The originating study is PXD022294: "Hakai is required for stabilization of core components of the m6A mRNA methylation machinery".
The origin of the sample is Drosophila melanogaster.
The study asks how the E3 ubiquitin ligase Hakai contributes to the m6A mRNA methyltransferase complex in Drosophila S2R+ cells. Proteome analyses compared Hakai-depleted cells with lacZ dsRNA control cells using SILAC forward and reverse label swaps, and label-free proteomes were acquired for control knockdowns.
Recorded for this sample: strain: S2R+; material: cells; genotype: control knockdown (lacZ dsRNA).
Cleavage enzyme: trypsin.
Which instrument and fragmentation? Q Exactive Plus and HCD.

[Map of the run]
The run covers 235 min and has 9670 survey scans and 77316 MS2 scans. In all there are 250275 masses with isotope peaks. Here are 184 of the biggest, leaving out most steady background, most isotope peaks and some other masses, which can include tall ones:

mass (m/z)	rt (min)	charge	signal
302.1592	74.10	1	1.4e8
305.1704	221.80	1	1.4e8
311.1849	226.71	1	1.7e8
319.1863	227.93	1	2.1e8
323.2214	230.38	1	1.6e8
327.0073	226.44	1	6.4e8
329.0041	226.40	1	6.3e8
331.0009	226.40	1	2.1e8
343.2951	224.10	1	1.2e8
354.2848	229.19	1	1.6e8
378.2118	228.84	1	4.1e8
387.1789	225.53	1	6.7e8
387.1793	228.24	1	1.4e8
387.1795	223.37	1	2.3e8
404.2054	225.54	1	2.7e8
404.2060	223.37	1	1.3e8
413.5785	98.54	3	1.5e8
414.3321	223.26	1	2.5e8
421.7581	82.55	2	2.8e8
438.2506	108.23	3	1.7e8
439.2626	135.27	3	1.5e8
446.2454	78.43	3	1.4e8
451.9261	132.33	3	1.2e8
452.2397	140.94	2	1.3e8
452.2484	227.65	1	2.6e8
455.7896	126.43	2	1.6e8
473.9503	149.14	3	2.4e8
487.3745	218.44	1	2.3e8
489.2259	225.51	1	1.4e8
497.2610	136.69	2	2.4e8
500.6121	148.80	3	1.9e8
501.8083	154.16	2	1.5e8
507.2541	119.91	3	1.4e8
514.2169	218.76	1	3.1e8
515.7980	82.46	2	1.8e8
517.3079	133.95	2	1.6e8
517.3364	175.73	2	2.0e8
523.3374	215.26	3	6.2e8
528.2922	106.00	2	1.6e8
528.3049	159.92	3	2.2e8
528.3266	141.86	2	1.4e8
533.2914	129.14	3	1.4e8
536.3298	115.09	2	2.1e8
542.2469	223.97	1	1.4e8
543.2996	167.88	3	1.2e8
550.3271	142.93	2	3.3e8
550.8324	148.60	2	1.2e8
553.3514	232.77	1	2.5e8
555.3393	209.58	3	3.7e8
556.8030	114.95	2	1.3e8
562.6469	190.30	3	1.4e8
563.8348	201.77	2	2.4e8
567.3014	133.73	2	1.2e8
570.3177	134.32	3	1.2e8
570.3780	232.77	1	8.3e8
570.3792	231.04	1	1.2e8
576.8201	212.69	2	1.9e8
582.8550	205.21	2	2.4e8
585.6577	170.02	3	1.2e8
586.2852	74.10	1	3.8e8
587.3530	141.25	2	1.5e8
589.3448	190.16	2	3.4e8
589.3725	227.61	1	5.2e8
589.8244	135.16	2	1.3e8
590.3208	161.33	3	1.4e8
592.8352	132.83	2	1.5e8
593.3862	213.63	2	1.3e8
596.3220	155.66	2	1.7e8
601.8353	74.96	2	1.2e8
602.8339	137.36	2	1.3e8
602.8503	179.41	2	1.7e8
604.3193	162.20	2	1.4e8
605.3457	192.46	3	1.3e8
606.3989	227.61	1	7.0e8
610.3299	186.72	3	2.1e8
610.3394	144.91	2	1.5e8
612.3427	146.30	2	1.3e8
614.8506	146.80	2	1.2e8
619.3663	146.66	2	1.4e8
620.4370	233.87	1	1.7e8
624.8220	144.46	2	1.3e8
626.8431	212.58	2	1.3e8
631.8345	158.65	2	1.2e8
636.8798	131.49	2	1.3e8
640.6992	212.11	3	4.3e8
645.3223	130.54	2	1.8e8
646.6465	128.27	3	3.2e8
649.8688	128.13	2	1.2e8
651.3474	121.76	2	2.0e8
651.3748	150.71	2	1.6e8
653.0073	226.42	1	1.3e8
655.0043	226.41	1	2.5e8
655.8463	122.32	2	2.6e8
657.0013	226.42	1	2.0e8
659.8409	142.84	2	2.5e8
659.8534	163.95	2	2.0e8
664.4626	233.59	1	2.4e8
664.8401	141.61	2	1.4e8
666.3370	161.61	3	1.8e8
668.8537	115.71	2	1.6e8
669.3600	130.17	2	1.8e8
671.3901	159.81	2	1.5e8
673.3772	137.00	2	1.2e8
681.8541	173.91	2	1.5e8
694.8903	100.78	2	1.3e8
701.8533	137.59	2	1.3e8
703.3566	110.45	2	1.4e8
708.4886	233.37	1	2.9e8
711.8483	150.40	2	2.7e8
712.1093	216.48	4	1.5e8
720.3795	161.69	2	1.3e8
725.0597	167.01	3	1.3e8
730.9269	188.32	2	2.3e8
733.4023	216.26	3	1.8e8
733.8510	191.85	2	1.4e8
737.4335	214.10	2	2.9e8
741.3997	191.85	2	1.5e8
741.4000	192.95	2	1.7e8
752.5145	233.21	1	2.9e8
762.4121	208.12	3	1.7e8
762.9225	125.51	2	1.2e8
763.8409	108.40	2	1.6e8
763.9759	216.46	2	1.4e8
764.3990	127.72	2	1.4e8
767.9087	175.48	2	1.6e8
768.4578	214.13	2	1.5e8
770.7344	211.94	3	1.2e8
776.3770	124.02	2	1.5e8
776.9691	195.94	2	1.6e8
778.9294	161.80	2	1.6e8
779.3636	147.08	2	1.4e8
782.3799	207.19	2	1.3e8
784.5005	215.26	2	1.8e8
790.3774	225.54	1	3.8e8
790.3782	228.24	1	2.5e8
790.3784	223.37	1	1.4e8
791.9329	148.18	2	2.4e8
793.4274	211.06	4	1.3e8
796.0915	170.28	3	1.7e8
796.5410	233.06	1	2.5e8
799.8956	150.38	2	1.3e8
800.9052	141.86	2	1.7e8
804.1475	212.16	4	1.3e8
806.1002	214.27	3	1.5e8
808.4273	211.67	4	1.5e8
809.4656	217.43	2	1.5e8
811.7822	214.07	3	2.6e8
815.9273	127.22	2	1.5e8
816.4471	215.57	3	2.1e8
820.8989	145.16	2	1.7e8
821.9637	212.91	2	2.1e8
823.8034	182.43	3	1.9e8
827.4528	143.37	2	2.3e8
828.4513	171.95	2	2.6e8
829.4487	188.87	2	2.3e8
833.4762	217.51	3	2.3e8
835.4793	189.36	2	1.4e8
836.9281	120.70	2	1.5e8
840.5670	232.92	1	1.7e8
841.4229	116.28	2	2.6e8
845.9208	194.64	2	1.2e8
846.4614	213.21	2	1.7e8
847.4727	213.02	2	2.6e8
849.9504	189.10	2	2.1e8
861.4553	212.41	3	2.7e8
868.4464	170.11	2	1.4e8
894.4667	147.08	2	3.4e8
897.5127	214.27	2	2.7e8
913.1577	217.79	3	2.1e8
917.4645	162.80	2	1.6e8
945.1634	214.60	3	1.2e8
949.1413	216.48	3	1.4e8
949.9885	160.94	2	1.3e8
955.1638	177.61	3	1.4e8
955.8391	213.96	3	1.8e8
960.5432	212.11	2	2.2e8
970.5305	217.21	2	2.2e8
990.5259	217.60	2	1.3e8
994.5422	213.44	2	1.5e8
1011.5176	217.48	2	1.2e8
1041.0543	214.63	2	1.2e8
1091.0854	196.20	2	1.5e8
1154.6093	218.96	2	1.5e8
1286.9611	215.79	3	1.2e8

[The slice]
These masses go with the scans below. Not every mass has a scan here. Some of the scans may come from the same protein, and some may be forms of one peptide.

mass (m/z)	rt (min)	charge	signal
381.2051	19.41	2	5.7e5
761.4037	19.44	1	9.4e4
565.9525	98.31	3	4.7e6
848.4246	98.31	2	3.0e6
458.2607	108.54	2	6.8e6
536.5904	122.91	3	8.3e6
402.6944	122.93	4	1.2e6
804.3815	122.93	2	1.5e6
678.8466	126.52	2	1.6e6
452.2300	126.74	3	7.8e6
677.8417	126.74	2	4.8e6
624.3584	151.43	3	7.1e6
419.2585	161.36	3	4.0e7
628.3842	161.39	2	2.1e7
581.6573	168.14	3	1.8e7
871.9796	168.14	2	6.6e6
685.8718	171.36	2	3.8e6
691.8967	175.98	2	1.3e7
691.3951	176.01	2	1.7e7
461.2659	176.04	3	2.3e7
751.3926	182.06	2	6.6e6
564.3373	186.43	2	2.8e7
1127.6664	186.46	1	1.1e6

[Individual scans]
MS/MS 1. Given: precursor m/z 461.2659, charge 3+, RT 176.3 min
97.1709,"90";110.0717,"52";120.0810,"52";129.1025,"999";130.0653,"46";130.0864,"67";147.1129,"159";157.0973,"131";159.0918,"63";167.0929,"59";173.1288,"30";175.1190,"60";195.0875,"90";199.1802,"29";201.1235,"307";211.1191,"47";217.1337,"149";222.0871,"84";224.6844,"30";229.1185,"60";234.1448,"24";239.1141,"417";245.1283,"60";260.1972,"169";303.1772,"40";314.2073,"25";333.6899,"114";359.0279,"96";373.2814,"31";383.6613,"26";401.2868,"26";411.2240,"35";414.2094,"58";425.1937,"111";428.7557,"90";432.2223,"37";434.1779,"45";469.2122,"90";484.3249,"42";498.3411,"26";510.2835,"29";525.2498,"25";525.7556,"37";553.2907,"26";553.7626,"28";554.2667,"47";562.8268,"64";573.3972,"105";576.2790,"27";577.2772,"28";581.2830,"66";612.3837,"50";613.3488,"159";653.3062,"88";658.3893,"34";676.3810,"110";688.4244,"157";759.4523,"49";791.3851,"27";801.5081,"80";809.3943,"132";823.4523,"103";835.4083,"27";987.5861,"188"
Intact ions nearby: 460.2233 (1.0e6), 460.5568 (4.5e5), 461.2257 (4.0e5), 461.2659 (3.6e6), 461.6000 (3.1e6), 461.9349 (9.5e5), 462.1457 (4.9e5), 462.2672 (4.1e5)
Suggested sequence: GVTHWLDISIIK
Estimated confidence: 0.99
From: Protein unc-13 homolog 4B (stac, Q9VBY8)
Fragment matches: 147.1129 y1; 260.1972 y2; 373.2814 y3; 573.3972 y5; 688.4244 y6; 801.5081 y7; 987.5861 y8; 562.8268 y9++; 613.3488 y10++; 157.0973 b2; 581.2830 b5; 809.3943 b7; 130.0864 y1-NH3; 791.3851 b7-H2O; 129.1025 a2; 553.2907 a5; 173.1288 int. VT-CO; 201.1235 int. VT; 211.1191 int. TH-CO; 229.1185 int. LD; 239.1141 int. TH; 314.2073 int. ISI; 425.1937 int. THW; 110.0717 imm(H); 159.0918 imm(W)

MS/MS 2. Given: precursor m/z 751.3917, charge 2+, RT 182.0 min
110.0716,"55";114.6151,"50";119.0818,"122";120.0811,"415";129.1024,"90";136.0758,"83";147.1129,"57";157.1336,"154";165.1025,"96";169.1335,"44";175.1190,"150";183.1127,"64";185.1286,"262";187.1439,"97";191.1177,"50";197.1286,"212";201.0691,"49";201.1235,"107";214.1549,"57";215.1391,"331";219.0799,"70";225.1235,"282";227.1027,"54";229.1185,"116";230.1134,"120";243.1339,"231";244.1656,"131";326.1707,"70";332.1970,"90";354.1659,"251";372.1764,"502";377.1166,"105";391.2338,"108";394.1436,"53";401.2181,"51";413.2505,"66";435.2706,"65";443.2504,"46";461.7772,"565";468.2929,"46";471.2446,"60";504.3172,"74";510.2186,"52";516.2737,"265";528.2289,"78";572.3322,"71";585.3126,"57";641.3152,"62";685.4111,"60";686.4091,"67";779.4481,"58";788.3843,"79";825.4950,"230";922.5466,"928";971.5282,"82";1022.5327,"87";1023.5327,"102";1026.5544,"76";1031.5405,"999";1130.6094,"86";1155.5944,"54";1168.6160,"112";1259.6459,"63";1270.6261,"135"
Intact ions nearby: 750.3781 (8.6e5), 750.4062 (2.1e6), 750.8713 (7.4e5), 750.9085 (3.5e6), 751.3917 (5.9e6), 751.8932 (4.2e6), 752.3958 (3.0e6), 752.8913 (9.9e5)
Suggested sequence: ELEVPESVDIFPK
Estimated confidence: 0.99
From: Protein unc-13 homolog 4B (stac, Q9VBY8)
Fragment matches: 147.1129 y1; 244.1656 y2; 391.2338 y3; 504.3172 y4; 1031.5405 y9; 516.2737 y9++; 1130.6094 y10; 1259.6459 y11; 243.1339 b2; 372.1764 b3; 471.2446 b4; 129.1024 y1-H2O; 225.1235 b2-H2O; 354.1659 b3-H2O; 215.1391 a2; 443.2504 a4; 169.1335 int. VP-CO; 197.1286 int. VP; 201.1235 int. EV-CO; 227.1027 int. PE; 229.1185 int. EV; 326.1707 int. EVP; 528.2289 int. PESVD; 641.3152 int. PESVDI; 120.0811 imm(F)
Probably co-isolated: TQDEC[Nethylmaleimide]ILHFLR/2 at m/z 750.37, with 175.1190 y1; 230.1134 b2; 435.2706 y3; 572.3322 y4; 685.4111 y5; 1026.5544 y7; 1155.5944 y8; 1270.6261 y9

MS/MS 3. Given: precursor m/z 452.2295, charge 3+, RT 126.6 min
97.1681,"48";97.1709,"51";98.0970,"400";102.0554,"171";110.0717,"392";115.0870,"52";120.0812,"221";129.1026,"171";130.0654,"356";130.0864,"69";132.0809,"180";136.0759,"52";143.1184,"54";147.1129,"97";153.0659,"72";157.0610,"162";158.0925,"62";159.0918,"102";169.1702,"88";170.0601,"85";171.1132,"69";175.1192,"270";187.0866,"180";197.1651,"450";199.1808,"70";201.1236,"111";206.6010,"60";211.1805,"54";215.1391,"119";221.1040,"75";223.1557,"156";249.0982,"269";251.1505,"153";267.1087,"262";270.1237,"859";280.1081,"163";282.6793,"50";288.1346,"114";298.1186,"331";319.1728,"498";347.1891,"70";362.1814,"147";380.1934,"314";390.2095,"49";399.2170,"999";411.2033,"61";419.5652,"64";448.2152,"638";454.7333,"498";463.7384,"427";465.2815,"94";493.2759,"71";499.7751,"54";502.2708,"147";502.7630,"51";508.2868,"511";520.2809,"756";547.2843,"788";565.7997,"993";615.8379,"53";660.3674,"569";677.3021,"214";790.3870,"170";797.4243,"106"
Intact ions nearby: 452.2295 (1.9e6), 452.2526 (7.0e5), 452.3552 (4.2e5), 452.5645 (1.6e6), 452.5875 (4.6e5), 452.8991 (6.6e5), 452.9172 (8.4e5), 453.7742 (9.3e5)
Suggested sequence: EWLEHIVEGSR
Estimated confidence: 0.99
From: Protein unc-13 homolog 4B (stac, Q9VBY8)
Fragment matches: 175.1192 y1; 319.1728 y3; 448.2152 y4; 547.2843 y5; 660.3674 y6; 797.4243 y7; 399.2170 y7++; 463.7384 y8++; 520.2809 y9++; 347.1891 y9+++; 158.0925 y1-NH3; 390.2095 y7-H2O++; 454.7333 y8-H2O++; 298.1186 b2-H2O; 411.2033 b3-H2O; 677.3021 b5-H2O; 790.3870 b6-H2O; 102.0554 a1; 288.1346 a2; 223.1557 int. HI-CO; 249.0982 int. EH-H2O; 251.1505 int. HI; 267.1087 int. EH; 362.1814 int. LEH-H2O; 380.1934 int. LEH; 493.2759 int. LEHI; 110.0717 imm(H); 159.0918 imm(W)

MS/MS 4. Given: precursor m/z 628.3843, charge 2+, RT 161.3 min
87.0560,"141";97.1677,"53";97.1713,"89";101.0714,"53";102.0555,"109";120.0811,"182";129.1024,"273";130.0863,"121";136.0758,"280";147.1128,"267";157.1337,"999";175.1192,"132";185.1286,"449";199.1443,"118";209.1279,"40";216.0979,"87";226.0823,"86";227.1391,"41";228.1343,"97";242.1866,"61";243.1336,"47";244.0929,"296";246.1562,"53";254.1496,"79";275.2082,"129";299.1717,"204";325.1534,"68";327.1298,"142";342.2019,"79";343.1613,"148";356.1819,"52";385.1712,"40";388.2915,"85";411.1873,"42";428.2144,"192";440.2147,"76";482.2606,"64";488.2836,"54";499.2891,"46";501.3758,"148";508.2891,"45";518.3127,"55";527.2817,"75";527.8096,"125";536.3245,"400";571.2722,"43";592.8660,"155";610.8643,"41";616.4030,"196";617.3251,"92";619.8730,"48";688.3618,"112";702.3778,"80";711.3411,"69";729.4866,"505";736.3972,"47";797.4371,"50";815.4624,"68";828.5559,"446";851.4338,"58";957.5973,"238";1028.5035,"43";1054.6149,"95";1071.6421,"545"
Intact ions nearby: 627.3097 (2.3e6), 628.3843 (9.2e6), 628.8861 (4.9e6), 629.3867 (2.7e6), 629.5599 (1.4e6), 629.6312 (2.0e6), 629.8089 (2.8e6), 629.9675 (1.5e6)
Suggested sequence: ALNEVLDILKK
Estimated confidence: 0.99
From: Protein unc-13 homolog 4B (stac, Q9VBY8)
Fragment matches: 147.1128 y1; 275.2082 y2; 388.2915 y3; 501.3758 y4; 616.4030 y5; 729.4866 y6; 828.5559 y7; 957.5973 y8; 1071.6421 y9; 536.3245 y9++; 592.8660 y10++; 185.1286 b2; 299.1717 b3; 428.2144 b4; 527.2817 b5; 129.1024 y1-H2O; 130.0863 y1-NH3; 1054.6149 y9-NH3; 527.8096 y9-NH3++; 411.1873 b4-NH3; 157.1337 a2; 499.2891 a5; 619.8730 p-NH3++; 216.0979 int. NE-CO; 226.0823 int. NE-H2O; 228.1343 int. LN; 242.1866 int. LK; 244.0929 int. NE; 325.1534 int. NEV-H2O; 342.2019 int. EVL; 343.1613 int. NEV; 87.0560 imm(N); 102.0555 imm(E)

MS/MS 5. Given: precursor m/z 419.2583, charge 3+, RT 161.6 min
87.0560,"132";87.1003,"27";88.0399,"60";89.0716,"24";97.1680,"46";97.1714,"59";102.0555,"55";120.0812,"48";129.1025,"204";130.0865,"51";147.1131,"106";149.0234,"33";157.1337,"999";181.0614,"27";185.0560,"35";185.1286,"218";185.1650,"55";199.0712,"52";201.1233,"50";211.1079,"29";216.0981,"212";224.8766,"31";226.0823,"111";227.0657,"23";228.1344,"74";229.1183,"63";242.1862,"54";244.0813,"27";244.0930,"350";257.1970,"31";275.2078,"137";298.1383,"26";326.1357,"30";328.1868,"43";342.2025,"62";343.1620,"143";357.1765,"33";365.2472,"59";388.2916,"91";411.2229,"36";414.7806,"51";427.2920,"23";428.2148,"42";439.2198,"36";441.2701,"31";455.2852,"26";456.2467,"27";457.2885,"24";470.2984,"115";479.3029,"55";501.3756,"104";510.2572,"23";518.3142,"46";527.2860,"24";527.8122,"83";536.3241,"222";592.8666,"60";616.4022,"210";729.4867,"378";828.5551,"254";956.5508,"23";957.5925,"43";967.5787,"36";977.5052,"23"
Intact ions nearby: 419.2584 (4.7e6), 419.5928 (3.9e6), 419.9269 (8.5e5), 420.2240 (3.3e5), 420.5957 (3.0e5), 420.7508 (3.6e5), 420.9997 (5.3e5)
The same neutral mass as scan 4, at another charge and at about the same time. The peaks in common include scan 4's y3, y4, y5, y6, y7, y8, y9++ and y10++.
Suggested sequence: ALNEVLDILKK
Estimated confidence: 0.99
From: Protein unc-13 homolog 4B (stac, Q9VBY8)
Fragment matches: 147.1131 y1; 275.2078 y2; 388.2916 y3; 501.3756 y4; 616.4022 y5; 729.4867 y6; 365.2472 y6++; 828.5551 y7; 414.7806 y7++; 957.5925 y8; 479.3029 y8++; 536.3241 y9++; 592.8666 y10++; 185.1286 b2; 428.2148 b4; 527.2860 b5; 129.1025 y1-H2O; 130.0865 y1-NH3; 257.1970 y2-H2O; 470.2984 y8-H2O++; 527.8122 y9-NH3++; 510.2572 b5-NH3; 157.1337 a2; 201.1233 int. EV-CO; 211.1079 int. EV-H2O; 216.0981 int. NE-CO; 226.0823 int. NE-H2O; 228.1344 int. LN; 229.1183 int. EV; 242.1862 int. LK; 244.0930 int. NE; 328.1868 int. VLD; 342.2025 int. EVL; 343.1620 int. NEV; 357.1765 int. LNE; 441.2701 int. VLDI; 455.2852 int. LDIL; 456.2467 int. LNEV; 87.0560 imm(N); 88.0399 imm(D); 102.0555 imm(E)

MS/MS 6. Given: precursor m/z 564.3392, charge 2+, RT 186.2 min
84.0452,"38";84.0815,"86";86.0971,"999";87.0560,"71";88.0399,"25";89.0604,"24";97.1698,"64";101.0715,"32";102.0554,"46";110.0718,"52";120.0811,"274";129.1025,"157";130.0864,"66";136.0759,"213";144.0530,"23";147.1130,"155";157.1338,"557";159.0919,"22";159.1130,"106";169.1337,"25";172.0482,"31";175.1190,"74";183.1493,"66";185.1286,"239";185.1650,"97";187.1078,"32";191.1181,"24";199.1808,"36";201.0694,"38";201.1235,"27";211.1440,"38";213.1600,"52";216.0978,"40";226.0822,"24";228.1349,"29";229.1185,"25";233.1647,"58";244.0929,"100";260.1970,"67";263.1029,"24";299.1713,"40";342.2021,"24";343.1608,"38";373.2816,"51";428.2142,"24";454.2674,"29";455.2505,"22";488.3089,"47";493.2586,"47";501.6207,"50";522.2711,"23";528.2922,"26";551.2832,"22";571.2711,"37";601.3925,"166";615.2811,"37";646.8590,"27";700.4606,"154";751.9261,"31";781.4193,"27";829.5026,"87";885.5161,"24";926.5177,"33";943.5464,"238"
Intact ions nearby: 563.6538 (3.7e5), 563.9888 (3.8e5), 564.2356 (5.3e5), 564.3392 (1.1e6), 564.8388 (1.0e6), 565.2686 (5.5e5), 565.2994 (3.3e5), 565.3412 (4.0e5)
Compared with scan 5, the neutral mass is about 128.09 Da lighter. The peaks in common include scan 5's b2, b4 and y1. Shifted by that mass: that scan's y3 to 260.1970 (y2 here), y4 to 373.2816 (y3 here), y5 to 488.3089 (y4 here), y6 to 601.3925 (y5 here), y7 to 700.4606 (y6 here).
Suggested sequence: ALNEVLDILK
Estimated confidence: 0.99
From: Protein unc-13 homolog 4B (stac, Q9VBY8)
Fragment matches: 147.1130 y1; 260.1970 y2; 373.2816 y3; 488.3089 y4; 601.3925 y5; 700.4606 y6; 829.5026 y7; 943.5464 y8; 185.1286 b2; 299.1713 b3; 428.2142 b4; 129.1025 y1-H2O; 130.0864 y1-NH3; 926.5177 y8-NH3; 157.1338 a2; 185.1650 int. VL-CO; 201.1235 int. EV-CO; 213.1600 int. VL; 216.0978 int. NE-CO; 226.0822 int. NE-H2O; 228.1349 int. LN; 229.1185 int. EV; 244.0929 int. NE; 342.2021 int. EVL; 343.1608 int. NEV; 84.0452 imm(E-H2O); 84.0815 imm(K-NH3); 86.0971 imm(L/I); 87.0560 imm(N); 88.0399 imm(D); 102.0554 imm(E)

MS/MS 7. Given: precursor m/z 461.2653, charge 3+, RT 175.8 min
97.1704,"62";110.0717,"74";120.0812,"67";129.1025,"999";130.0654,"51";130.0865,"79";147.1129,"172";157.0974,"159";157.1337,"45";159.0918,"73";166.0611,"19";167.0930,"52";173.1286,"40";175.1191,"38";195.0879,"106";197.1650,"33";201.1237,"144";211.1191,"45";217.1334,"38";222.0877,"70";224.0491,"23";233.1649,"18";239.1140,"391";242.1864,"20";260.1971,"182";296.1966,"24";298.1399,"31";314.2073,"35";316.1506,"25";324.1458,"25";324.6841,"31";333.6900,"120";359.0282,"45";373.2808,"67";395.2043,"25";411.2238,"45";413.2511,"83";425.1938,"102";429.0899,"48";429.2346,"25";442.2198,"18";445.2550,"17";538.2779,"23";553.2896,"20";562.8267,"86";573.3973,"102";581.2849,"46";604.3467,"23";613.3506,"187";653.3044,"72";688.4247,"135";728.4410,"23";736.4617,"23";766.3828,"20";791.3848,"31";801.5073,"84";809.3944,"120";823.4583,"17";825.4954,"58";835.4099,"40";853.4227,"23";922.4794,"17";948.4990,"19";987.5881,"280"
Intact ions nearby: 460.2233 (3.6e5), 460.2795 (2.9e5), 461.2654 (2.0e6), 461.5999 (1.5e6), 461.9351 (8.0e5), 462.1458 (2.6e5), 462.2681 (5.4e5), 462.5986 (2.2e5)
Same precursor as scan 1 and at about the same time. Recurring here: scan 1's y2, y3, y5, y6, y7, y8, y9++ and y10++.
Suggested sequence: GVTHWLDISIIK
Estimated confidence: 0.99
From: Protein unc-13 homolog 4B (stac, Q9VBY8)
Fragment matches: 147.1129 y1; 260.1971 y2; 373.2808 y3; 573.3973 y5; 688.4247 y6; 801.5073 y7; 987.5881 y8; 562.8267 y9++; 613.3506 y10++; 157.0974 b2; 395.2043 b4; 581.2849 b5; 809.3944 b7; 922.4794 b8; 130.0865 y1-NH3; 242.1864 y2-H2O; 604.3467 y10-H2O++; 791.3848 b7-H2O; 129.1025 a2; 553.2896 a5; 173.1286 int. VT-CO; 201.1237 int. VT; 211.1191 int. TH-CO; 239.1140 int. TH; 296.1966 int. ISI-H2O; 298.1399 int. DIS-H2O; 314.2073 int. ISI; 316.1506 int. DIS; 324.1458 int. HW; 425.1938 int. THW; 429.2346 int. LDIS; 538.2779 int. THWL; 110.0717 imm(H); 159.0918 imm(W)

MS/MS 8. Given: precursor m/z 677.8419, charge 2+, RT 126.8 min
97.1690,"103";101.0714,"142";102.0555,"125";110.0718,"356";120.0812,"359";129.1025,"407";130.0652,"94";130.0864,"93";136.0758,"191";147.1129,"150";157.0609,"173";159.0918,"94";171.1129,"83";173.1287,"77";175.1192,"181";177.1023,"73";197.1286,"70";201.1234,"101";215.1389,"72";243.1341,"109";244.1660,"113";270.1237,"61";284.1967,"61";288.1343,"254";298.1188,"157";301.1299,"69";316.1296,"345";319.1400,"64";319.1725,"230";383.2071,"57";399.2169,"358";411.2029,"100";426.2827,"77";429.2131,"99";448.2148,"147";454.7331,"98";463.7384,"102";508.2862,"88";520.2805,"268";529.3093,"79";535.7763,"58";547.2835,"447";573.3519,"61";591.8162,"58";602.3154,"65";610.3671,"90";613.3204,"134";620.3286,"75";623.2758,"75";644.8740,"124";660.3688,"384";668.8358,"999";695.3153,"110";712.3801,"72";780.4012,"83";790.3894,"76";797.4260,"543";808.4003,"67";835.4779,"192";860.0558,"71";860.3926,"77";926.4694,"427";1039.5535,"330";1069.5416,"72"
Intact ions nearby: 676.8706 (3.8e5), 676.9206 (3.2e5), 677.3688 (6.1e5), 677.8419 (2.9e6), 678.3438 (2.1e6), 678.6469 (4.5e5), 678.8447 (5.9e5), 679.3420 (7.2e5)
The same neutral mass as scan 3, in a different charge state and at about the same time. Recurring here: that scan's y3, y4, y5, y6, y7, y7++, y8++ and y9++.
Suggested sequence: EWLEHIVEGSR
Estimated confidence: 0.99
From: Protein unc-13 homolog 4B (stac, Q9VBY8)
Fragment matches: 175.1192 y1; 319.1725 y3; 448.2148 y4; 547.2835 y5; 660.3688 y6; 797.4260 y7; 399.2169 y7++; 926.4694 y8; 463.7384 y8++; 1039.5535 y9; 520.2805 y9++; 613.3204 y10++; 316.1296 b2; 429.2131 b3; 695.3153 b5; 808.4003 b6; 780.4012 y7-NH3; 454.7331 y8-H2O++; 298.1188 b2-H2O; 411.2029 b3-H2O; 790.3894 b6-H2O; 102.0555 a1; 288.1343 a2; 668.8358 p-H2O++; 215.1389 int. LE-CO; 243.1341 int. LE; 110.0718 imm(H); 159.0918 imm(W)

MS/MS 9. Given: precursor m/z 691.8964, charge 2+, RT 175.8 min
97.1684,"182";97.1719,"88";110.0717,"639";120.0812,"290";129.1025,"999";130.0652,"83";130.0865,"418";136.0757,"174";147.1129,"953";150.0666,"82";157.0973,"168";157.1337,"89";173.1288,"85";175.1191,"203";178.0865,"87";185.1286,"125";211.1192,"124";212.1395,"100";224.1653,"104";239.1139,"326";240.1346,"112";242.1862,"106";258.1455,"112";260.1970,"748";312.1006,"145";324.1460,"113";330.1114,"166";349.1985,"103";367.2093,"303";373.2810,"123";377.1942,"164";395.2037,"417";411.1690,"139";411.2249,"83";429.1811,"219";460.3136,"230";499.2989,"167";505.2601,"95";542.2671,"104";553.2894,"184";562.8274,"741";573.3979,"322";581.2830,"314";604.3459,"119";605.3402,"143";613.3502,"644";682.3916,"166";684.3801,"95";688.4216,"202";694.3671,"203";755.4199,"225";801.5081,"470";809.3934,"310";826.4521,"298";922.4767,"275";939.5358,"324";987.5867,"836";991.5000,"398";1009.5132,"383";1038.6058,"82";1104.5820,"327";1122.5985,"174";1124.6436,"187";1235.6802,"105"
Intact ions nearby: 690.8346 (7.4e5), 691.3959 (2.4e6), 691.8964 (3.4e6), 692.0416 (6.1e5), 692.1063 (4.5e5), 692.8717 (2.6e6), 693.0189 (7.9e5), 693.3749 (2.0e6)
Suggested sequence: GVTHWLDISIIK at M+1
Estimated confidence: 0.99
From: Protein unc-13 homolog 4B (stac, Q9VBY8)
Fragment matches: 147.1129 y1; 260.1970 y2; 373.2810 y3; 460.3136 y4; 573.3979 y5; 688.4216 y6; 801.5081 y7; 987.5867 y8; 1124.6436 y9; 562.8274 y9++; 613.3502 y10++; 157.0973 b2; 258.1455 b3; 395.2037 b4; 581.2830 b5; 694.3671 b6; 809.3934 b7; 922.4767 b8; 1009.5132 b9; 505.2601 b9++; 1122.5985 b10; 1235.6802 b11; 130.0865 y1-NH3; 242.1862 y2-H2O; 604.3459 y10-H2O++; 240.1346 b3-H2O; 377.1942 b4-H2O; 991.5000 b9-H2O; 1104.5820 b10-H2O; 129.1025 a2; 367.2093 a4; 553.2894 a5; 682.3916 p-H2O++; 211.1192 int. TH-CO; 239.1139 int. TH; 324.1460 int. HW; 110.0717 imm(H)

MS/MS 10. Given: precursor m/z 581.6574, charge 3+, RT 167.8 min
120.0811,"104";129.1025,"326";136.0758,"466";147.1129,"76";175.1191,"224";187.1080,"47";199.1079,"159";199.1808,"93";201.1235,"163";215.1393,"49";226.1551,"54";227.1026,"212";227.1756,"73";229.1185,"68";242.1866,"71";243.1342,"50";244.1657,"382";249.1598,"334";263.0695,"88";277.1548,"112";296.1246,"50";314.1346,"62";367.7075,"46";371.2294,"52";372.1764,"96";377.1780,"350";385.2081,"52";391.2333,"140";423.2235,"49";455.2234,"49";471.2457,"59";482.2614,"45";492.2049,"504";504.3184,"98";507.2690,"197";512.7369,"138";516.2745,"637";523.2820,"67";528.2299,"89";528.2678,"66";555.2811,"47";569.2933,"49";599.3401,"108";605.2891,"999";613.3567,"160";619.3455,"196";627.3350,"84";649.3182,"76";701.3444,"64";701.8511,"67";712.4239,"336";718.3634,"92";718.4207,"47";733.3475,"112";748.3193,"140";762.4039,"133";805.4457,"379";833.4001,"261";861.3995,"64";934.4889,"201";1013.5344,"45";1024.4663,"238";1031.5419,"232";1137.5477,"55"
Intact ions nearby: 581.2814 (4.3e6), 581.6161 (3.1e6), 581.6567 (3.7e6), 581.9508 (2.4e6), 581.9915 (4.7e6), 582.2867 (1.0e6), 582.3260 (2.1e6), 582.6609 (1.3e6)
Against scan 2, the neutral mass is about 241.18 Da heavier. The peaks in common include scan 2's y1, y2, y3, y4, y9 and y9++. Moved by the same mass: scan 2's b3 to 613.3567 (b5 here), b4 to 712.4239 (b6 here).
Suggested sequence: IKELEVPESVDIFPK
Estimated confidence: 0.99
From: Protein unc-13 homolog 4B (stac, Q9VBY8)
Fragment matches: 147.1129 y1; 244.1657 y2; 391.2333 y3; 504.3184 y4; 619.3455 y5; 718.4207 y6; 805.4457 y7; 934.4889 y8; 1031.5419 y9; 516.2745 y9++; 242.1866 b2; 371.2294 b3; 613.3567 b5; 712.4239 b6; 129.1025 y1-H2O; 226.1551 y2-H2O; 1013.5344 y9-H2O; 507.2690 y9-H2O++; 296.1246 int. PES-H2O; 314.1346 int. PES; 372.1764 int. ELE; 471.2457 int. ELEV; 528.2299 int. PESVD; 120.0811 imm(F)
Probably co-isolated: YLKDEIM[Oxidation]DIIDSDR/3 at m/z 581.28, with 175.1191 y1; 277.1548 b2; 377.1780 y3; 492.2049 y4; 605.2891 y5; 649.3182 b5; 762.4039 b6; 833.4001 y7; 1024.4663 b8; 1137.5477 b9

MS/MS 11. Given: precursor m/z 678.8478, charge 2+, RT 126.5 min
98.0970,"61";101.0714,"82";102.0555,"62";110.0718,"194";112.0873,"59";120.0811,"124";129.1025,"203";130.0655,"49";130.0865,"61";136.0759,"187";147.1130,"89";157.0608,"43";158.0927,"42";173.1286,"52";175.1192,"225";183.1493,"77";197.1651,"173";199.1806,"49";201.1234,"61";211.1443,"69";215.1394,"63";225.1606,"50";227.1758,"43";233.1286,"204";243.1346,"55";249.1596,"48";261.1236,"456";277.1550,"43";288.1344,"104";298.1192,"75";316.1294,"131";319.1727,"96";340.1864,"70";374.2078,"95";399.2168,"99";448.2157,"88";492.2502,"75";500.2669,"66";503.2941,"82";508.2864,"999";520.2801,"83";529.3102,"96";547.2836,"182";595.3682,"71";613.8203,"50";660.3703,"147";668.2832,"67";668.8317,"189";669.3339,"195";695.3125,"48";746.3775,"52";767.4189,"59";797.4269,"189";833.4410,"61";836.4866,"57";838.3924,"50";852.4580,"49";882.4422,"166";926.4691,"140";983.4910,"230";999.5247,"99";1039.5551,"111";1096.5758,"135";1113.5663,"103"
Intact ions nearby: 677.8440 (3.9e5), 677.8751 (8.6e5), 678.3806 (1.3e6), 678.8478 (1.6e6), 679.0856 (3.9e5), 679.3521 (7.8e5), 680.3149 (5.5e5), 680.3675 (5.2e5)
Suggested sequence: EWLEHIVEGSR at M+2
Estimated confidence: 0.99
From: Protein unc-13 homolog 4B (stac, Q9VBY8)
Fragment matches: 175.1192 y1; 319.1727 y3; 448.2157 y4; 547.2836 y5; 660.3703 y6; 797.4269 y7; 399.2168 y7++; 926.4691 y8; 1039.5551 y9; 520.2801 y9++; 316.1294 b2; 695.3125 b5; 158.0927 y1-NH3; 298.1192 b2-H2O; 102.0555 a1; 288.1344 a2; 668.8317 p-H2O++; 669.3339 p-NH3++; 110.0718 imm(H); 112.0873 imm(R-NH3)

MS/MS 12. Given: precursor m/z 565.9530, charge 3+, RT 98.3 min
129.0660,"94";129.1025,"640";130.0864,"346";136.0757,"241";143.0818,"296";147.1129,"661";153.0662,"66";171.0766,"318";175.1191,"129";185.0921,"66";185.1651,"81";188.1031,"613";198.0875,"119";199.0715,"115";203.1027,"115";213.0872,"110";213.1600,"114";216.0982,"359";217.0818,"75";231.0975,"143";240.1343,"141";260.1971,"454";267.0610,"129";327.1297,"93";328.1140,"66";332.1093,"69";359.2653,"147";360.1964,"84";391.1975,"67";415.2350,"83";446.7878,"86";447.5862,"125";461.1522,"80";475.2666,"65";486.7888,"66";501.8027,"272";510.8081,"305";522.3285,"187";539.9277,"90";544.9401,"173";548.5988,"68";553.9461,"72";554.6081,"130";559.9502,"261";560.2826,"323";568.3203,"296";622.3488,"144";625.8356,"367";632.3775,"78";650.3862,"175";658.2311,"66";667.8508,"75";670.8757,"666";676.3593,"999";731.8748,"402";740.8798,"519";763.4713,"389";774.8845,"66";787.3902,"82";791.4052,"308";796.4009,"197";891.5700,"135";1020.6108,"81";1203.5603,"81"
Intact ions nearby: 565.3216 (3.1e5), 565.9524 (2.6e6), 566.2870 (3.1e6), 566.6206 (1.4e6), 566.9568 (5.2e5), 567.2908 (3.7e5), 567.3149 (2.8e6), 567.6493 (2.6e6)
Suggested sequence: NTETDDEKLQYVIK
Estimated confidence: 0.99
From: Protein unc-13 homolog 4B (stac, Q9VBY8)
Fragment matches: 147.1129 y1; 260.1971 y2; 359.2653 y3; 522.3285 y4; 650.3862 y5; 763.4713 y6; 891.5700 y7; 1020.6108 y8; 510.8081 y8++; 568.3203 y9++; 625.8356 y10++; 676.3593 y11++; 740.8798 y12++; 791.4052 y13++; 216.0982 b2; 129.1025 y1-H2O; 130.0864 y1-NH3; 501.8027 y8-H2O++; 667.8508 y11-NH3++; 731.8748 y12-H2O++; 198.0875 b2-H2O; 199.0715 b2-NH3; 327.1297 b3-H2O; 328.1140 b3-NH3; 658.2311 b6-H2O; 188.1031 a2; 559.9502 p-H2O+++; 560.2826 p-NH3+++; 185.1651 int. VI-CO; 203.1027 int. TE-CO; 213.0872 int. TE-H2O; 213.1600 int. VI; 217.0818 int. TD; 231.0975 int. TE; 332.1093 int. TDD; 391.1975 int. QYV; 461.1522 int. ETDD; 136.0757 imm(Y)

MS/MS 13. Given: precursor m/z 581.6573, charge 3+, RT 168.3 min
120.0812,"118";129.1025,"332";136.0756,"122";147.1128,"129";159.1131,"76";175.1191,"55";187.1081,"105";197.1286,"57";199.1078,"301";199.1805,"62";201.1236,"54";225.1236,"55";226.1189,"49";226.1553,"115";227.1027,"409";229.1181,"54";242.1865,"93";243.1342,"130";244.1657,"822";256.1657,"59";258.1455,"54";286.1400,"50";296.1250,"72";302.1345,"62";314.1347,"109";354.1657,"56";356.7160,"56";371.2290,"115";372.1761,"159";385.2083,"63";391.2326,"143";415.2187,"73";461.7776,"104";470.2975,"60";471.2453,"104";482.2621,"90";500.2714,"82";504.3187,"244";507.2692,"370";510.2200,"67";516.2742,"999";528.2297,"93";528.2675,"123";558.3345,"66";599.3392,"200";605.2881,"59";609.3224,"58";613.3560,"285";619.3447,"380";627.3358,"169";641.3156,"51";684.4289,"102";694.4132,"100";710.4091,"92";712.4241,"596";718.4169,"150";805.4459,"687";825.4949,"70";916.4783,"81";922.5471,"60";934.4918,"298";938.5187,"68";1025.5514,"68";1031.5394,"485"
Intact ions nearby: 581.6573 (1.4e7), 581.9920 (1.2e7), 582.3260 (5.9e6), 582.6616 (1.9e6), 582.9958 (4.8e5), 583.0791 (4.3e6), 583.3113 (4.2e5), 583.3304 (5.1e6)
The same precursor as scan 10 and at about the same time. The peaks in common include scan 10's y3, y4, y5, y6, y7, y8, y9 and y9++.
Suggested sequence: IKELEVPESVDIFPK
Estimated confidence: 0.98
From: Protein unc-13 homolog 4B (stac, Q9VBY8)
Fragment matches: 147.1128 y1; 244.1657 y2; 391.2326 y3; 504.3187 y4; 619.3447 y5; 718.4169 y6; 805.4459 y7; 934.4918 y8; 1031.5394 y9; 516.2742 y9++; 242.1865 b2; 371.2290 b3; 613.3560 b5; 712.4241 b6; 356.7160 b6++; 938.5187 b8; 1025.5514 b9; 129.1025 y1-H2O; 226.1553 y2-H2O; 916.4783 y8-H2O; 507.2692 y9-H2O++; 694.4132 b6-H2O; 684.4289 a6; 159.1131 int. SV-CO; 187.1081 int. SV; 197.1286 int. VP; 199.1078 int. PE-CO; 201.1236 int. EV-CO; 225.1236 int. EL-H2O; 227.1027 int. PE; 229.1181 int. EV; 243.1342 int. EL; 258.1455 int. KE; 296.1250 int. PES-H2O; 302.1345 int. SVD; 314.1347 int. PES; 354.1657 int. ELE-H2O; 372.1761 int. ELE; 415.2187 int. SVDI; 471.2453 int. ELEV; 500.2714 int. KELE; 528.2297 int. PESVD; 641.3156 int. PESVDI; 120.0812 imm(F)

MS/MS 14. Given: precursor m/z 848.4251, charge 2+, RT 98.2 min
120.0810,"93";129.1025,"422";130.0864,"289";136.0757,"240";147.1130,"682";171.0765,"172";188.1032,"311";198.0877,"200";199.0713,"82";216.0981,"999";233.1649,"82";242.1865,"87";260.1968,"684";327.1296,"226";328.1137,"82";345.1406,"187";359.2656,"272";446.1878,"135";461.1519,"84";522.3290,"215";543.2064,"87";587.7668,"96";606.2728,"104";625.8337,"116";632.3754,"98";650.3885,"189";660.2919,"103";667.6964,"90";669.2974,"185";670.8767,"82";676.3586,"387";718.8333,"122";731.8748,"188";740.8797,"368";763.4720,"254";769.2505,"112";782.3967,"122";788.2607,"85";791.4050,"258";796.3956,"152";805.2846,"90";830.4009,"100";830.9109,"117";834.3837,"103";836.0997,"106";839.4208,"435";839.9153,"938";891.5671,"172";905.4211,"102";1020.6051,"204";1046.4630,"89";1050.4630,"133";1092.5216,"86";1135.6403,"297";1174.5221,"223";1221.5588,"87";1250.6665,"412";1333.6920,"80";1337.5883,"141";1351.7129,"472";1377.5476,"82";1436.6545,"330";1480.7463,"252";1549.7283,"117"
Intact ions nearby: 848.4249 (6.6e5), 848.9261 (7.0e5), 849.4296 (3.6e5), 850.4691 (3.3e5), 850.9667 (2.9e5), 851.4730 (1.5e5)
Same neutral mass as scan 12, at another charge and at about the same time. Recurring here: that scan's y5, y6, y7, y8, y10++, y11++, y12++ and y13++.
Suggested sequence: NTETDDEKLQYVIK
Estimated confidence: 0.99
From: Protein unc-13 homolog 4B (stac, Q9VBY8)
Fragment matches: 147.1130 y1; 260.1968 y2; 359.2656 y3; 522.3290 y4; 650.3885 y5; 763.4720 y6; 891.5671 y7; 1020.6051 y8; 1135.6403 y9; 1250.6665 y10; 625.8337 y10++; 1351.7129 y11; 676.3586 y11++; 1480.7463 y12; 740.8797 y12++; 791.4050 y13++; 216.0981 b2; 345.1406 b3; 446.1878 b4; 805.2846 b7; 1046.4630 b9; 1174.5221 b10; 587.7668 b10++; 1337.5883 b11; 669.2974 b11++; 1436.6545 b12; 718.8333 b12++; 1549.7283 b13; 129.1025 y1-H2O; 130.0864 y1-NH3; 242.1865 y2-H2O; 1333.6920 y11-H2O; 731.8748 y12-H2O++; 782.3967 y13-H2O++; 198.0877 b2-H2O; 199.0713 b2-NH3; 327.1296 b3-H2O; 328.1137 b3-NH3; 543.2064 b5-H2O; 788.2607 b7-NH3; 660.2919 b11-H2O++; 188.1032 a2; 839.4208 p-H2O++; 839.9153 p-NH3++; 461.1519 int. ETDD; 136.0757 imm(Y)

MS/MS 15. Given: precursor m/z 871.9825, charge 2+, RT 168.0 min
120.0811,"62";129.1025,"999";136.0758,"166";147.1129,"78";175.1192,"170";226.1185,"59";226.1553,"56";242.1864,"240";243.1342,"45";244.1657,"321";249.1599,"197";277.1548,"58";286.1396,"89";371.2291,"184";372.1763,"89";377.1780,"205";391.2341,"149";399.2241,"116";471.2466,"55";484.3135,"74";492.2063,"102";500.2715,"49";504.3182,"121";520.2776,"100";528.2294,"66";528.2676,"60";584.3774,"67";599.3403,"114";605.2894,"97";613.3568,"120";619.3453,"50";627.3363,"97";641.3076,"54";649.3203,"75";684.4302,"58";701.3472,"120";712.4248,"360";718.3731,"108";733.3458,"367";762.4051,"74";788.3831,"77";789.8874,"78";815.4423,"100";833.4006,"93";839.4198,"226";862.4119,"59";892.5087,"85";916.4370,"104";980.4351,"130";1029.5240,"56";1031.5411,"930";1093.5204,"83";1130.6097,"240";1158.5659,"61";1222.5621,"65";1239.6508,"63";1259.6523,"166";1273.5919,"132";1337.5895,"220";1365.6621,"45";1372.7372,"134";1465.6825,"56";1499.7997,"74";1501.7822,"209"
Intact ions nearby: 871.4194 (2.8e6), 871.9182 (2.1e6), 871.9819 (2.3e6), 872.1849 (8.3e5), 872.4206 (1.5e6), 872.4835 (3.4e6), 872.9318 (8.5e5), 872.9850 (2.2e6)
Same neutral mass as scan 10, in a different charge state and at about the same time. Recurring here: scan 10's b5, b6, y1, y2, y3, y4, y5 and y9.
Suggested sequence: IKELEVPESVDIFPK
Estimated confidence: 0.99
From: Protein unc-13 homolog 4B (stac, Q9VBY8)
Fragment matches: 147.1129 y1; 244.1657 y2; 391.2341 y3; 504.3182 y4; 619.3453 y5; 1031.5411 y9; 1130.6097 y10; 1259.6523 y11; 1372.7372 y12; 1501.7822 y13; 815.4423 y14++; 242.1864 b2; 371.2291 b3; 484.3135 b4; 613.3568 b5; 712.4248 b6; 1239.6508 b11; 1499.7997 b13; 129.1025 y1-H2O; 226.1553 y2-H2O; 684.4302 a6; 243.1342 int. EL; 372.1763 int. ELE; 471.2466 int. ELEV; 500.2715 int. KELE; 528.2294 int. PESVD; 120.0811 imm(F)
Probably co-isolated: YLKDEIM[Oxidation]DIIDSDR/2 at m/z 871.42, with 175.1192 y1; 277.1548 b2; 377.1780 y3; 492.2063 y4; 520.2776 b4; 605.2894 y5; 649.3203 b5; 718.3731 y6; 762.4051 b6; 833.4006 y7; 980.4351 y8; 1093.5204 y9; 1222.5621 y10; 1337.5895 y11; 1365.6621 b11; 1465.6825 y12

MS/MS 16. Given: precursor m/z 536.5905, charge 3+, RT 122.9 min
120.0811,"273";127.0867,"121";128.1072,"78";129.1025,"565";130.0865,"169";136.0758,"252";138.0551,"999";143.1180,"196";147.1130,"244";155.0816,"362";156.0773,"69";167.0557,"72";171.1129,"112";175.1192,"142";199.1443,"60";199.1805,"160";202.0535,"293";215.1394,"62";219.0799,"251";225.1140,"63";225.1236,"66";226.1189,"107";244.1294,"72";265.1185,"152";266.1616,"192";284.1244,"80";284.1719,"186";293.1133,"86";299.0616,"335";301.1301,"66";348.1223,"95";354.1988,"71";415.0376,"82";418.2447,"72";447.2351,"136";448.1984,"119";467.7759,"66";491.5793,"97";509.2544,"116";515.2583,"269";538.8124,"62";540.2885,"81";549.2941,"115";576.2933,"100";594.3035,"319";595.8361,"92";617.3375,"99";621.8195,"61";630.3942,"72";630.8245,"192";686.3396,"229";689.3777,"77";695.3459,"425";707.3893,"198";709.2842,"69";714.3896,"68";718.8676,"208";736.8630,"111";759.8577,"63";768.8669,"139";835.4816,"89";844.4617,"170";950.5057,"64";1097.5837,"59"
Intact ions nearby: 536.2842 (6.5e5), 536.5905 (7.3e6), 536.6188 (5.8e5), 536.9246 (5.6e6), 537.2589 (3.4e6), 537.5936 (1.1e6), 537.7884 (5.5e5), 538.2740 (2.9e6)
Suggested sequence: AM[Oxidation]EYFDKIFYHK
Estimated confidence: 0.99
From: Protein unc-13 homolog 4B (stac, Q9VBY8)
Fragment matches: 147.1130 y1; 284.1719 y2; 447.2351 y3; 594.3035 y4; 707.3893 y5; 354.1988 y5++; 835.4816 y6; 418.2447 y6++; 950.5057 y7; 1097.5837 y8; 549.2941 y8++; 630.8245 y9++; 695.3459 y10++; 768.8669 y11++; 219.0799 b2; 348.1223 b3; 129.1025 y1-H2O; 130.0865 y1-NH3; 266.1616 y2-H2O; 576.2933 y4-H2O; 540.2885 y8-H2O++; 621.8195 y9-H2O++; 686.3396 y10-H2O++; 736.8630 y11-CH4SO++; 759.8577 y11-H2O++; 155.0816 b2-CH4SO; 284.1244 b3-CH4SO; 709.2842 b6-CH4SO; 515.2583 p-CH4SO+++; 448.1984 int. FYH; 120.0811 imm(F); 136.0758 imm(Y)

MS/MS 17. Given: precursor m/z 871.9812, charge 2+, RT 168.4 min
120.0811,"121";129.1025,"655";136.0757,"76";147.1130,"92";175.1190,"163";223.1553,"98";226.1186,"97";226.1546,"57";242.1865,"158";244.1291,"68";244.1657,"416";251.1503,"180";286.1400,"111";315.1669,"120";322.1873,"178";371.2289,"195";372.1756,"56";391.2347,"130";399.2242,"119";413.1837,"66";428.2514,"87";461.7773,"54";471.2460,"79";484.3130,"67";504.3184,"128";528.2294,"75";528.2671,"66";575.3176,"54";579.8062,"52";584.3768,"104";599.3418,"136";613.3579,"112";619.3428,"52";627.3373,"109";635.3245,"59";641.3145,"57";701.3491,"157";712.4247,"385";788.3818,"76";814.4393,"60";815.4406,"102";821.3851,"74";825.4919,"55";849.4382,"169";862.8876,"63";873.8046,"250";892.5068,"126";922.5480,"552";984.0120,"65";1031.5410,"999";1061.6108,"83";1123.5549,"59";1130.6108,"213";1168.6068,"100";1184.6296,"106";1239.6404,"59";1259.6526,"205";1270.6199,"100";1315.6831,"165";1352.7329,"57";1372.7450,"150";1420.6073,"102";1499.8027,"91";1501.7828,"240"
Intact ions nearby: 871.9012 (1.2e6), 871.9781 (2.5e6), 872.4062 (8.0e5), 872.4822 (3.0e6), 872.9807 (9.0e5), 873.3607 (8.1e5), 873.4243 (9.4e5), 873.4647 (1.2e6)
Same neutral mass as scan 13, in a different charge state and at about the same time. The peaks in common include scan 13's b5, b6, y1, y2, y3, y4, y5 and y9.
Suggested sequence: IKELEVPESVDIFPK
Estimated confidence: 0.99
From: Protein unc-13 homolog 4B (stac, Q9VBY8)
Fragment matches: 147.1130 y1; 244.1657 y2; 391.2347 y3; 504.3184 y4; 619.3428 y5; 1031.5410 y9; 1130.6108 y10; 1259.6526 y11; 1372.7450 y12; 1501.7828 y13; 815.4406 y14++; 242.1865 b2; 371.2289 b3; 484.3130 b4; 613.3579 b5; 712.4247 b6; 1239.6404 b11; 1352.7329 b12; 1499.8027 b13; 129.1025 y1-H2O; 226.1546 y2-H2O; 372.1756 int. ELE; 471.2460 int. ELEV; 528.2294 int. PESVD; 641.3145 int. PESVDI; 120.0811 imm(F)

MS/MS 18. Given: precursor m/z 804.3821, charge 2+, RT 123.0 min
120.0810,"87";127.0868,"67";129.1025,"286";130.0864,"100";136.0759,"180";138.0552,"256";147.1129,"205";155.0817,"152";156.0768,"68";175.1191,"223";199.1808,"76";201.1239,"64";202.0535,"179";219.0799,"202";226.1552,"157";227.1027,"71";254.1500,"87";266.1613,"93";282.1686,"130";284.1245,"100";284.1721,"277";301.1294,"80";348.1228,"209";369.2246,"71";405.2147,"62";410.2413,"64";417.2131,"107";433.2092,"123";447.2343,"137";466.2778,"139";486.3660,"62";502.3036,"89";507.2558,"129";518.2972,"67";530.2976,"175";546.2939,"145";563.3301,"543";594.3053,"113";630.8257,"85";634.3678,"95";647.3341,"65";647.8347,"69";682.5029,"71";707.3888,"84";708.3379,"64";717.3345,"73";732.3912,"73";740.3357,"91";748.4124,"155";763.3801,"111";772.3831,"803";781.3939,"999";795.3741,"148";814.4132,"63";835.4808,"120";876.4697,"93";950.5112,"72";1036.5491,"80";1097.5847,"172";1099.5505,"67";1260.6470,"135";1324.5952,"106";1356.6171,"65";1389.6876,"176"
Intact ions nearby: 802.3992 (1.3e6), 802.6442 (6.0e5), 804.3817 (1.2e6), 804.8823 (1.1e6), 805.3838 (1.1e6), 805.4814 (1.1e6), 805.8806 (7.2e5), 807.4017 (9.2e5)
The same neutral mass as scan 16, in a different charge state and at about the same time. The peaks in common include that scan's y2, y3, y4, y5, y6, y7, y8 and y9++.
Suggested sequence: AM[Oxidation]EYFDKIFYHK
Estimated confidence: 0.99
From: Protein unc-13 homolog 4B (stac, Q9VBY8)
Fragment matches: 147.1129 y1; 284.1721 y2; 447.2343 y3; 594.3053 y4; 707.3888 y5; 835.4808 y6; 950.5112 y7; 1097.5847 y8; 1260.6470 y9; 630.8257 y9++; 1389.6876 y10; 219.0799 b2; 348.1228 b3; 1324.5952 b10; 129.1025 y1-H2O; 130.0864 y1-NH3; 266.1613 y2-H2O; 155.0817 b2-CH4SO; 284.1245 b3-CH4SO; 772.3831 p-CH4SO++; 795.3741 p-H2O++; 120.0810 imm(F); 136.0759 imm(Y)

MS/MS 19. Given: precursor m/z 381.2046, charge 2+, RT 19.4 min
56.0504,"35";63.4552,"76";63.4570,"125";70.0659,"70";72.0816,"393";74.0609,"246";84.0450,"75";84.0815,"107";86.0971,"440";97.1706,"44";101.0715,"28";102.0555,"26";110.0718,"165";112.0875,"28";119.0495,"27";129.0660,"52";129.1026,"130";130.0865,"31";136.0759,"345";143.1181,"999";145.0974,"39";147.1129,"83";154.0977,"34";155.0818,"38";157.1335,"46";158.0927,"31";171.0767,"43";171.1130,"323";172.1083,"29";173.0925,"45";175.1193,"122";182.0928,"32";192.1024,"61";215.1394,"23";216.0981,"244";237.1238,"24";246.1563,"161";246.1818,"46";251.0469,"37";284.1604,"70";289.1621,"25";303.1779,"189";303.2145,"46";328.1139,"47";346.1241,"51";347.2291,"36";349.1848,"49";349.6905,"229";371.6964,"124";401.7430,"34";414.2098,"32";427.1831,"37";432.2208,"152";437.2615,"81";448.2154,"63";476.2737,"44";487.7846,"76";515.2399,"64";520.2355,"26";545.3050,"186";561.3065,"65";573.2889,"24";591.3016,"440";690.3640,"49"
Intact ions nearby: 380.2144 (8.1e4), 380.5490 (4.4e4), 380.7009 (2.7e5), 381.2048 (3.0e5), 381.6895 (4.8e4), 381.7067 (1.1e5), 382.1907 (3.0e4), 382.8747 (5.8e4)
Suggested sequence: AVDETVK
Estimated confidence: 0.99
From: Protein unc-13 homolog 4B (stac, Q9VBY8)
Fragment matches: 147.1129 y1; 246.1818 y2; 347.2291 y3; 476.2737 y4; 591.3016 y5; 690.3640 y6; 171.1130 b2; 129.1026 y1-H2O; 130.0865 y1-NH3; 573.2889 y5-H2O; 143.1181 a2; 328.1139 int. DET-H2O; 346.1241 int. DET; 72.0816 imm(V); 74.0609 imm(T); 84.0450 imm(E-H2O); 84.0815 imm(K-NH3); 102.0555 imm(E)

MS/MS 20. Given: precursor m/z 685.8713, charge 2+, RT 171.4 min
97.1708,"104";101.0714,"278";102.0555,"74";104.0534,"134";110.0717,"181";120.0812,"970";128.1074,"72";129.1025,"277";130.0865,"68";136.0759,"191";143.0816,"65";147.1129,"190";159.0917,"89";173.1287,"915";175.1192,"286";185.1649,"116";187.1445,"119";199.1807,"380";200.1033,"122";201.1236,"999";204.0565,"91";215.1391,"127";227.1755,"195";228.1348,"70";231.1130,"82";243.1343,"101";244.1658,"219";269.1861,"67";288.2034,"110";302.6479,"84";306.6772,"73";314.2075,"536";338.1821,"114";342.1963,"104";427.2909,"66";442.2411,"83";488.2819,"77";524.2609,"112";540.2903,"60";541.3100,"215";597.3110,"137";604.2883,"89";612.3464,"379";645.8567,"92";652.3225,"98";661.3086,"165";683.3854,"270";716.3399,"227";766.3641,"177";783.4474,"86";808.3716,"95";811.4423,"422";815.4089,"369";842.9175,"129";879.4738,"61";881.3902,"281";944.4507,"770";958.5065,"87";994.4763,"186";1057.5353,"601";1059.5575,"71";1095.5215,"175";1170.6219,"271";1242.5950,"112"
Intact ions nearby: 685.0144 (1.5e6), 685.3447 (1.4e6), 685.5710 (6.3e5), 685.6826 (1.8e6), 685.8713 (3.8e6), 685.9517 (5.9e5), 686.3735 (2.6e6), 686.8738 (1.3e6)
Suggested sequence: SIIIEVC[Nethylmaleimide]NNIK
Estimated confidence: 0.99
From: Protein unc-13 homolog 4B (stac, Q9VBY8)
Fragment matches: 147.1129 y1; 488.2819 y4; 716.3399 y5; 815.4089 y6; 944.4507 y7; 1057.5353 y8; 1170.6219 y9; 201.1236 b2; 314.2075 b3; 427.2909 b4; 129.1025 y1-H2O; 130.0865 y1-NH3; 173.1287 a2; 102.0555 imm(E)
Probably co-isolated: RGDLVAAQFTLDNQWYR/3 at m/z 685.01, with 175.1192 y1; 338.1821 y2; 442.2411 b4; 524.2609 y3; 541.3100 b5; 612.3464 b6; 652.3225 y4; 683.3854 b7; 766.3641 y5; 811.4423 b8; 881.3902 y6; 958.5065 b9; 994.4763 y7; 1059.5575 b10; 1095.5215 y8; 1242.5950 y9

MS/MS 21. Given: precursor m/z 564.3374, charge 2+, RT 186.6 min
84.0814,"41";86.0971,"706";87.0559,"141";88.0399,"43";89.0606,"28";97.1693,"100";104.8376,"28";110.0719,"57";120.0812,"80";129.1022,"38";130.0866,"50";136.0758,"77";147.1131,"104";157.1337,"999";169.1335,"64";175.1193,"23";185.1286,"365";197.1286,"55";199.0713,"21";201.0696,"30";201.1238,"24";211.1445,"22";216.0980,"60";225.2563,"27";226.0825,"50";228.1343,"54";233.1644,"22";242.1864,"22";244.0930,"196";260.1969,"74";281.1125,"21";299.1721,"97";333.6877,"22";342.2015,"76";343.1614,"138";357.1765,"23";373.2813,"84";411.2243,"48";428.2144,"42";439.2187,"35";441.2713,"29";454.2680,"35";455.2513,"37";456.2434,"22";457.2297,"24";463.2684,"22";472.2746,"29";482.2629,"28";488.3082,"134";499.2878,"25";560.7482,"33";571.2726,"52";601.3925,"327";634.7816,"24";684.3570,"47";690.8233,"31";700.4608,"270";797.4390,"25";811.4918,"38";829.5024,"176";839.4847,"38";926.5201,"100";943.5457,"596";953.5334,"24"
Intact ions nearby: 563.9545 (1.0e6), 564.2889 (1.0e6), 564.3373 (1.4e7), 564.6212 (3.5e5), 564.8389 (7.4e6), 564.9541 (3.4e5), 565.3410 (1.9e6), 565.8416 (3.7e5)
Same precursor as scan 6 and at about the same time. Shared peaks include scan 6's y1, y2, y3, y4, y5, y6, y7 and y8.
Suggested sequence: ALNEVLDILK
Estimated confidence: 0.99
From: Protein unc-13 homolog 4B (stac, Q9VBY8)
Fragment matches: 147.1131 y1; 260.1969 y2; 373.2813 y3; 488.3082 y4; 601.3925 y5; 700.4608 y6; 829.5024 y7; 943.5457 y8; 472.2746 y8++; 185.1286 b2; 299.1721 b3; 428.2144 b4; 129.1022 y1-H2O; 130.0866 y1-NH3; 242.1864 y2-H2O; 811.4918 y7-H2O; 926.5201 y8-NH3; 463.2684 y8-H2O++; 157.1337 a2; 216.0980 int. NE-CO; 226.0825 int. NE-H2O; 228.1343 int. LN; 244.0930 int. NE; 342.2015 int. EVL; 343.1614 int. NEV; 357.1765 int. LNE; 441.2713 int. VLDI; 456.2434 int. LNEV; 457.2297 int. EVLD; 84.0814 imm(K-NH3); 86.0971 imm(L/I); 87.0559 imm(N); 88.0399 imm(D)

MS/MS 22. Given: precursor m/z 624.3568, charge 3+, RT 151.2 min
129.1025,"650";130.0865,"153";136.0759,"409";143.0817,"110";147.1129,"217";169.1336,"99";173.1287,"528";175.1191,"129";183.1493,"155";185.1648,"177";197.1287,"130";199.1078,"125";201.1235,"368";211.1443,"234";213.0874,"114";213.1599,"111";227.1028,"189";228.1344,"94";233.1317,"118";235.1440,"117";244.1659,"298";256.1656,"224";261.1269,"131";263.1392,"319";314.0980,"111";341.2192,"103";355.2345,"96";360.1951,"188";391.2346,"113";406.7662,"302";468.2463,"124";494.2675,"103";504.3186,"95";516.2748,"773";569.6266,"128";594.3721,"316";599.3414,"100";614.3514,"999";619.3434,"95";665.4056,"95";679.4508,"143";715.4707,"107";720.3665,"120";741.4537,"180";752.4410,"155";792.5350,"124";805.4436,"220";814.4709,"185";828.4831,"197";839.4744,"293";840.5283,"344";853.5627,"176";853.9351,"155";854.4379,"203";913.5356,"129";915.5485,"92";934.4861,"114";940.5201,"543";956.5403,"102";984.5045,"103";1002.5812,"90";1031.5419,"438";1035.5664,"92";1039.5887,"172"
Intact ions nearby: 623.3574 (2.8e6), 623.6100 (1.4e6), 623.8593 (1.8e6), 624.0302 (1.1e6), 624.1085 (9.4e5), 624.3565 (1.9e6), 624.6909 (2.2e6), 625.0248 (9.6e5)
Compared with scan 15, this peptide measures about 128.10 Da heavier. Shared peaks include that scan's y1, y2, y3, y4, y5 and y9. Shifted by that mass: scan 15's b5 to 741.4537 (b6 here).
Suggested sequence: KIKELEVPESVDIFPK
Estimated confidence: 0.99
From: Protein unc-13 homolog 4B (stac, Q9VBY8)
Fragment matches: 147.1129 y1; 244.1659 y2; 391.2346 y3; 504.3186 y4; 619.3434 y5; 805.4436 y7; 934.4861 y8; 1031.5419 y9; 516.2748 y9++; 741.4537 b6; 129.1025 y1-H2O; 130.0865 y1-NH3
Probably co-isolated: AAIVKPVIANDVM[Oxidation]LVTSSAPRPPK/4 at m/z 623.36, with 143.0817 b2; 256.1656 b3; 341.2192 y3; 355.2345 b4; 594.3721 y5; 665.4056 y6; 679.4508 b7; 752.4410 y7; 792.5350 b8; 839.4744 y8; 940.5201 y9; 1039.5887 y10

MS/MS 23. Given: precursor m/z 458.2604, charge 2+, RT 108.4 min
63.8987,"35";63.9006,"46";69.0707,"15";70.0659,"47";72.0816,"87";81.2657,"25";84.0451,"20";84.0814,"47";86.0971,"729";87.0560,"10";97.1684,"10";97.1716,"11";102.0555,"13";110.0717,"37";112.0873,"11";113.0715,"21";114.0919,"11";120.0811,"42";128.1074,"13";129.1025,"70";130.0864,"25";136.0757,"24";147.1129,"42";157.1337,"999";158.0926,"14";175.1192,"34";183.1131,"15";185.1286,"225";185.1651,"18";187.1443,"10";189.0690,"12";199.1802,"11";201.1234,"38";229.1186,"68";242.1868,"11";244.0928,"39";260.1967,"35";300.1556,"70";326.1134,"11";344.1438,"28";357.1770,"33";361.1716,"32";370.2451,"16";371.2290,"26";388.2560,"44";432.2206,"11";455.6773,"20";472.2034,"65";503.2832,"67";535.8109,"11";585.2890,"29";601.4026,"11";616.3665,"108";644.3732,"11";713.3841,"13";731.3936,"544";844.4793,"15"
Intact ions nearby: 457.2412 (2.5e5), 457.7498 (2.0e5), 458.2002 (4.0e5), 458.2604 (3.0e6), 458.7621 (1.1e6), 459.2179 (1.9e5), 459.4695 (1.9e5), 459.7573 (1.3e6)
Suggested sequence: AIDLDQLK
Estimated confidence: 0.99
From: Protein unc-13 homolog 4B (stac, Q9VBY8)
Fragment matches: 147.1129 y1; 260.1967 y2; 388.2560 y3; 503.2832 y4; 616.3665 y5; 731.3936 y6; 844.4793 y7; 185.1286 b2; 300.1556 b3; 129.1025 y1-H2O; 130.0864 y1-NH3; 242.1868 y2-H2O; 370.2451 y3-H2O; 371.2290 y3-NH3; 713.3841 y6-H2O; 157.1337 a2; 201.1234 int. ID-CO; 229.1186 int. ID; 244.0928 int. DQ; 344.1438 int. DLD; 357.1770 int. LDQ; 472.2034 int. DLDQ; 84.0451 imm(Q-NH3); 84.0814 imm(K-NH3); 86.0971 imm(L/I)

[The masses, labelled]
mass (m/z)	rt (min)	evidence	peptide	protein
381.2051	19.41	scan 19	AVDETVK	stac
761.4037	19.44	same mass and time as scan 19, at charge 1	AVDETVK	stac
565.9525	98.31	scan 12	NTETDDEKLQYVIK	stac
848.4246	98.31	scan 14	NTETDDEKLQYVIK	stac
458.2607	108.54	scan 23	AIDLDQLK	stac
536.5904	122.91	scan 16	AM[Oxidation]EYFDKIFYHK	stac
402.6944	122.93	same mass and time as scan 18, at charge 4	AM[Oxidation]EYFDKIFYHK	stac
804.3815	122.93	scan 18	AM[Oxidation]EYFDKIFYHK	stac
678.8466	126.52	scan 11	EWLEHIVEGSR at M+2	stac
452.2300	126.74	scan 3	EWLEHIVEGSR	stac
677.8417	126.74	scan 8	EWLEHIVEGSR	stac
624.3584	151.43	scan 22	KIKELEVPESVDIFPK	stac
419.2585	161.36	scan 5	ALNEVLDILKK	stac
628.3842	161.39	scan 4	ALNEVLDILKK	stac
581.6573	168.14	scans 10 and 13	IKELEVPESVDIFPK	stac
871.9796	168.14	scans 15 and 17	IKELEVPESVDIFPK	stac
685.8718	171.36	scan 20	SIIIEVC[Nethylmaleimide]NNIK	stac
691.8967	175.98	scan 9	GVTHWLDISIIK at M+1	stac
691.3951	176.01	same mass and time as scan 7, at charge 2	GVTHWLDISIIK	stac
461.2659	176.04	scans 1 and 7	GVTHWLDISIIK	stac
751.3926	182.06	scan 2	ELEVPESVDIFPK	stac
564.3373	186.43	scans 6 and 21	ALNEVLDILK	stac
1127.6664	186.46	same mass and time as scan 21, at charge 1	ALNEVLDILK	stac

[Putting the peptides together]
- Scans 1, 2, 3, 4, 5, 6, 7, 8, 9, 10, 11, 12, 13, 14, 15, 16, 17, 18, 19, 20, 21, 22 and 23: 12 peptides of Protein unc-13 homolog 4B (stac, Q9VBY8). These scans cover residues 473-498, 529-539, 543-556, 568-579, 602-612, 670-681 and 689-703 of its 1153 residues.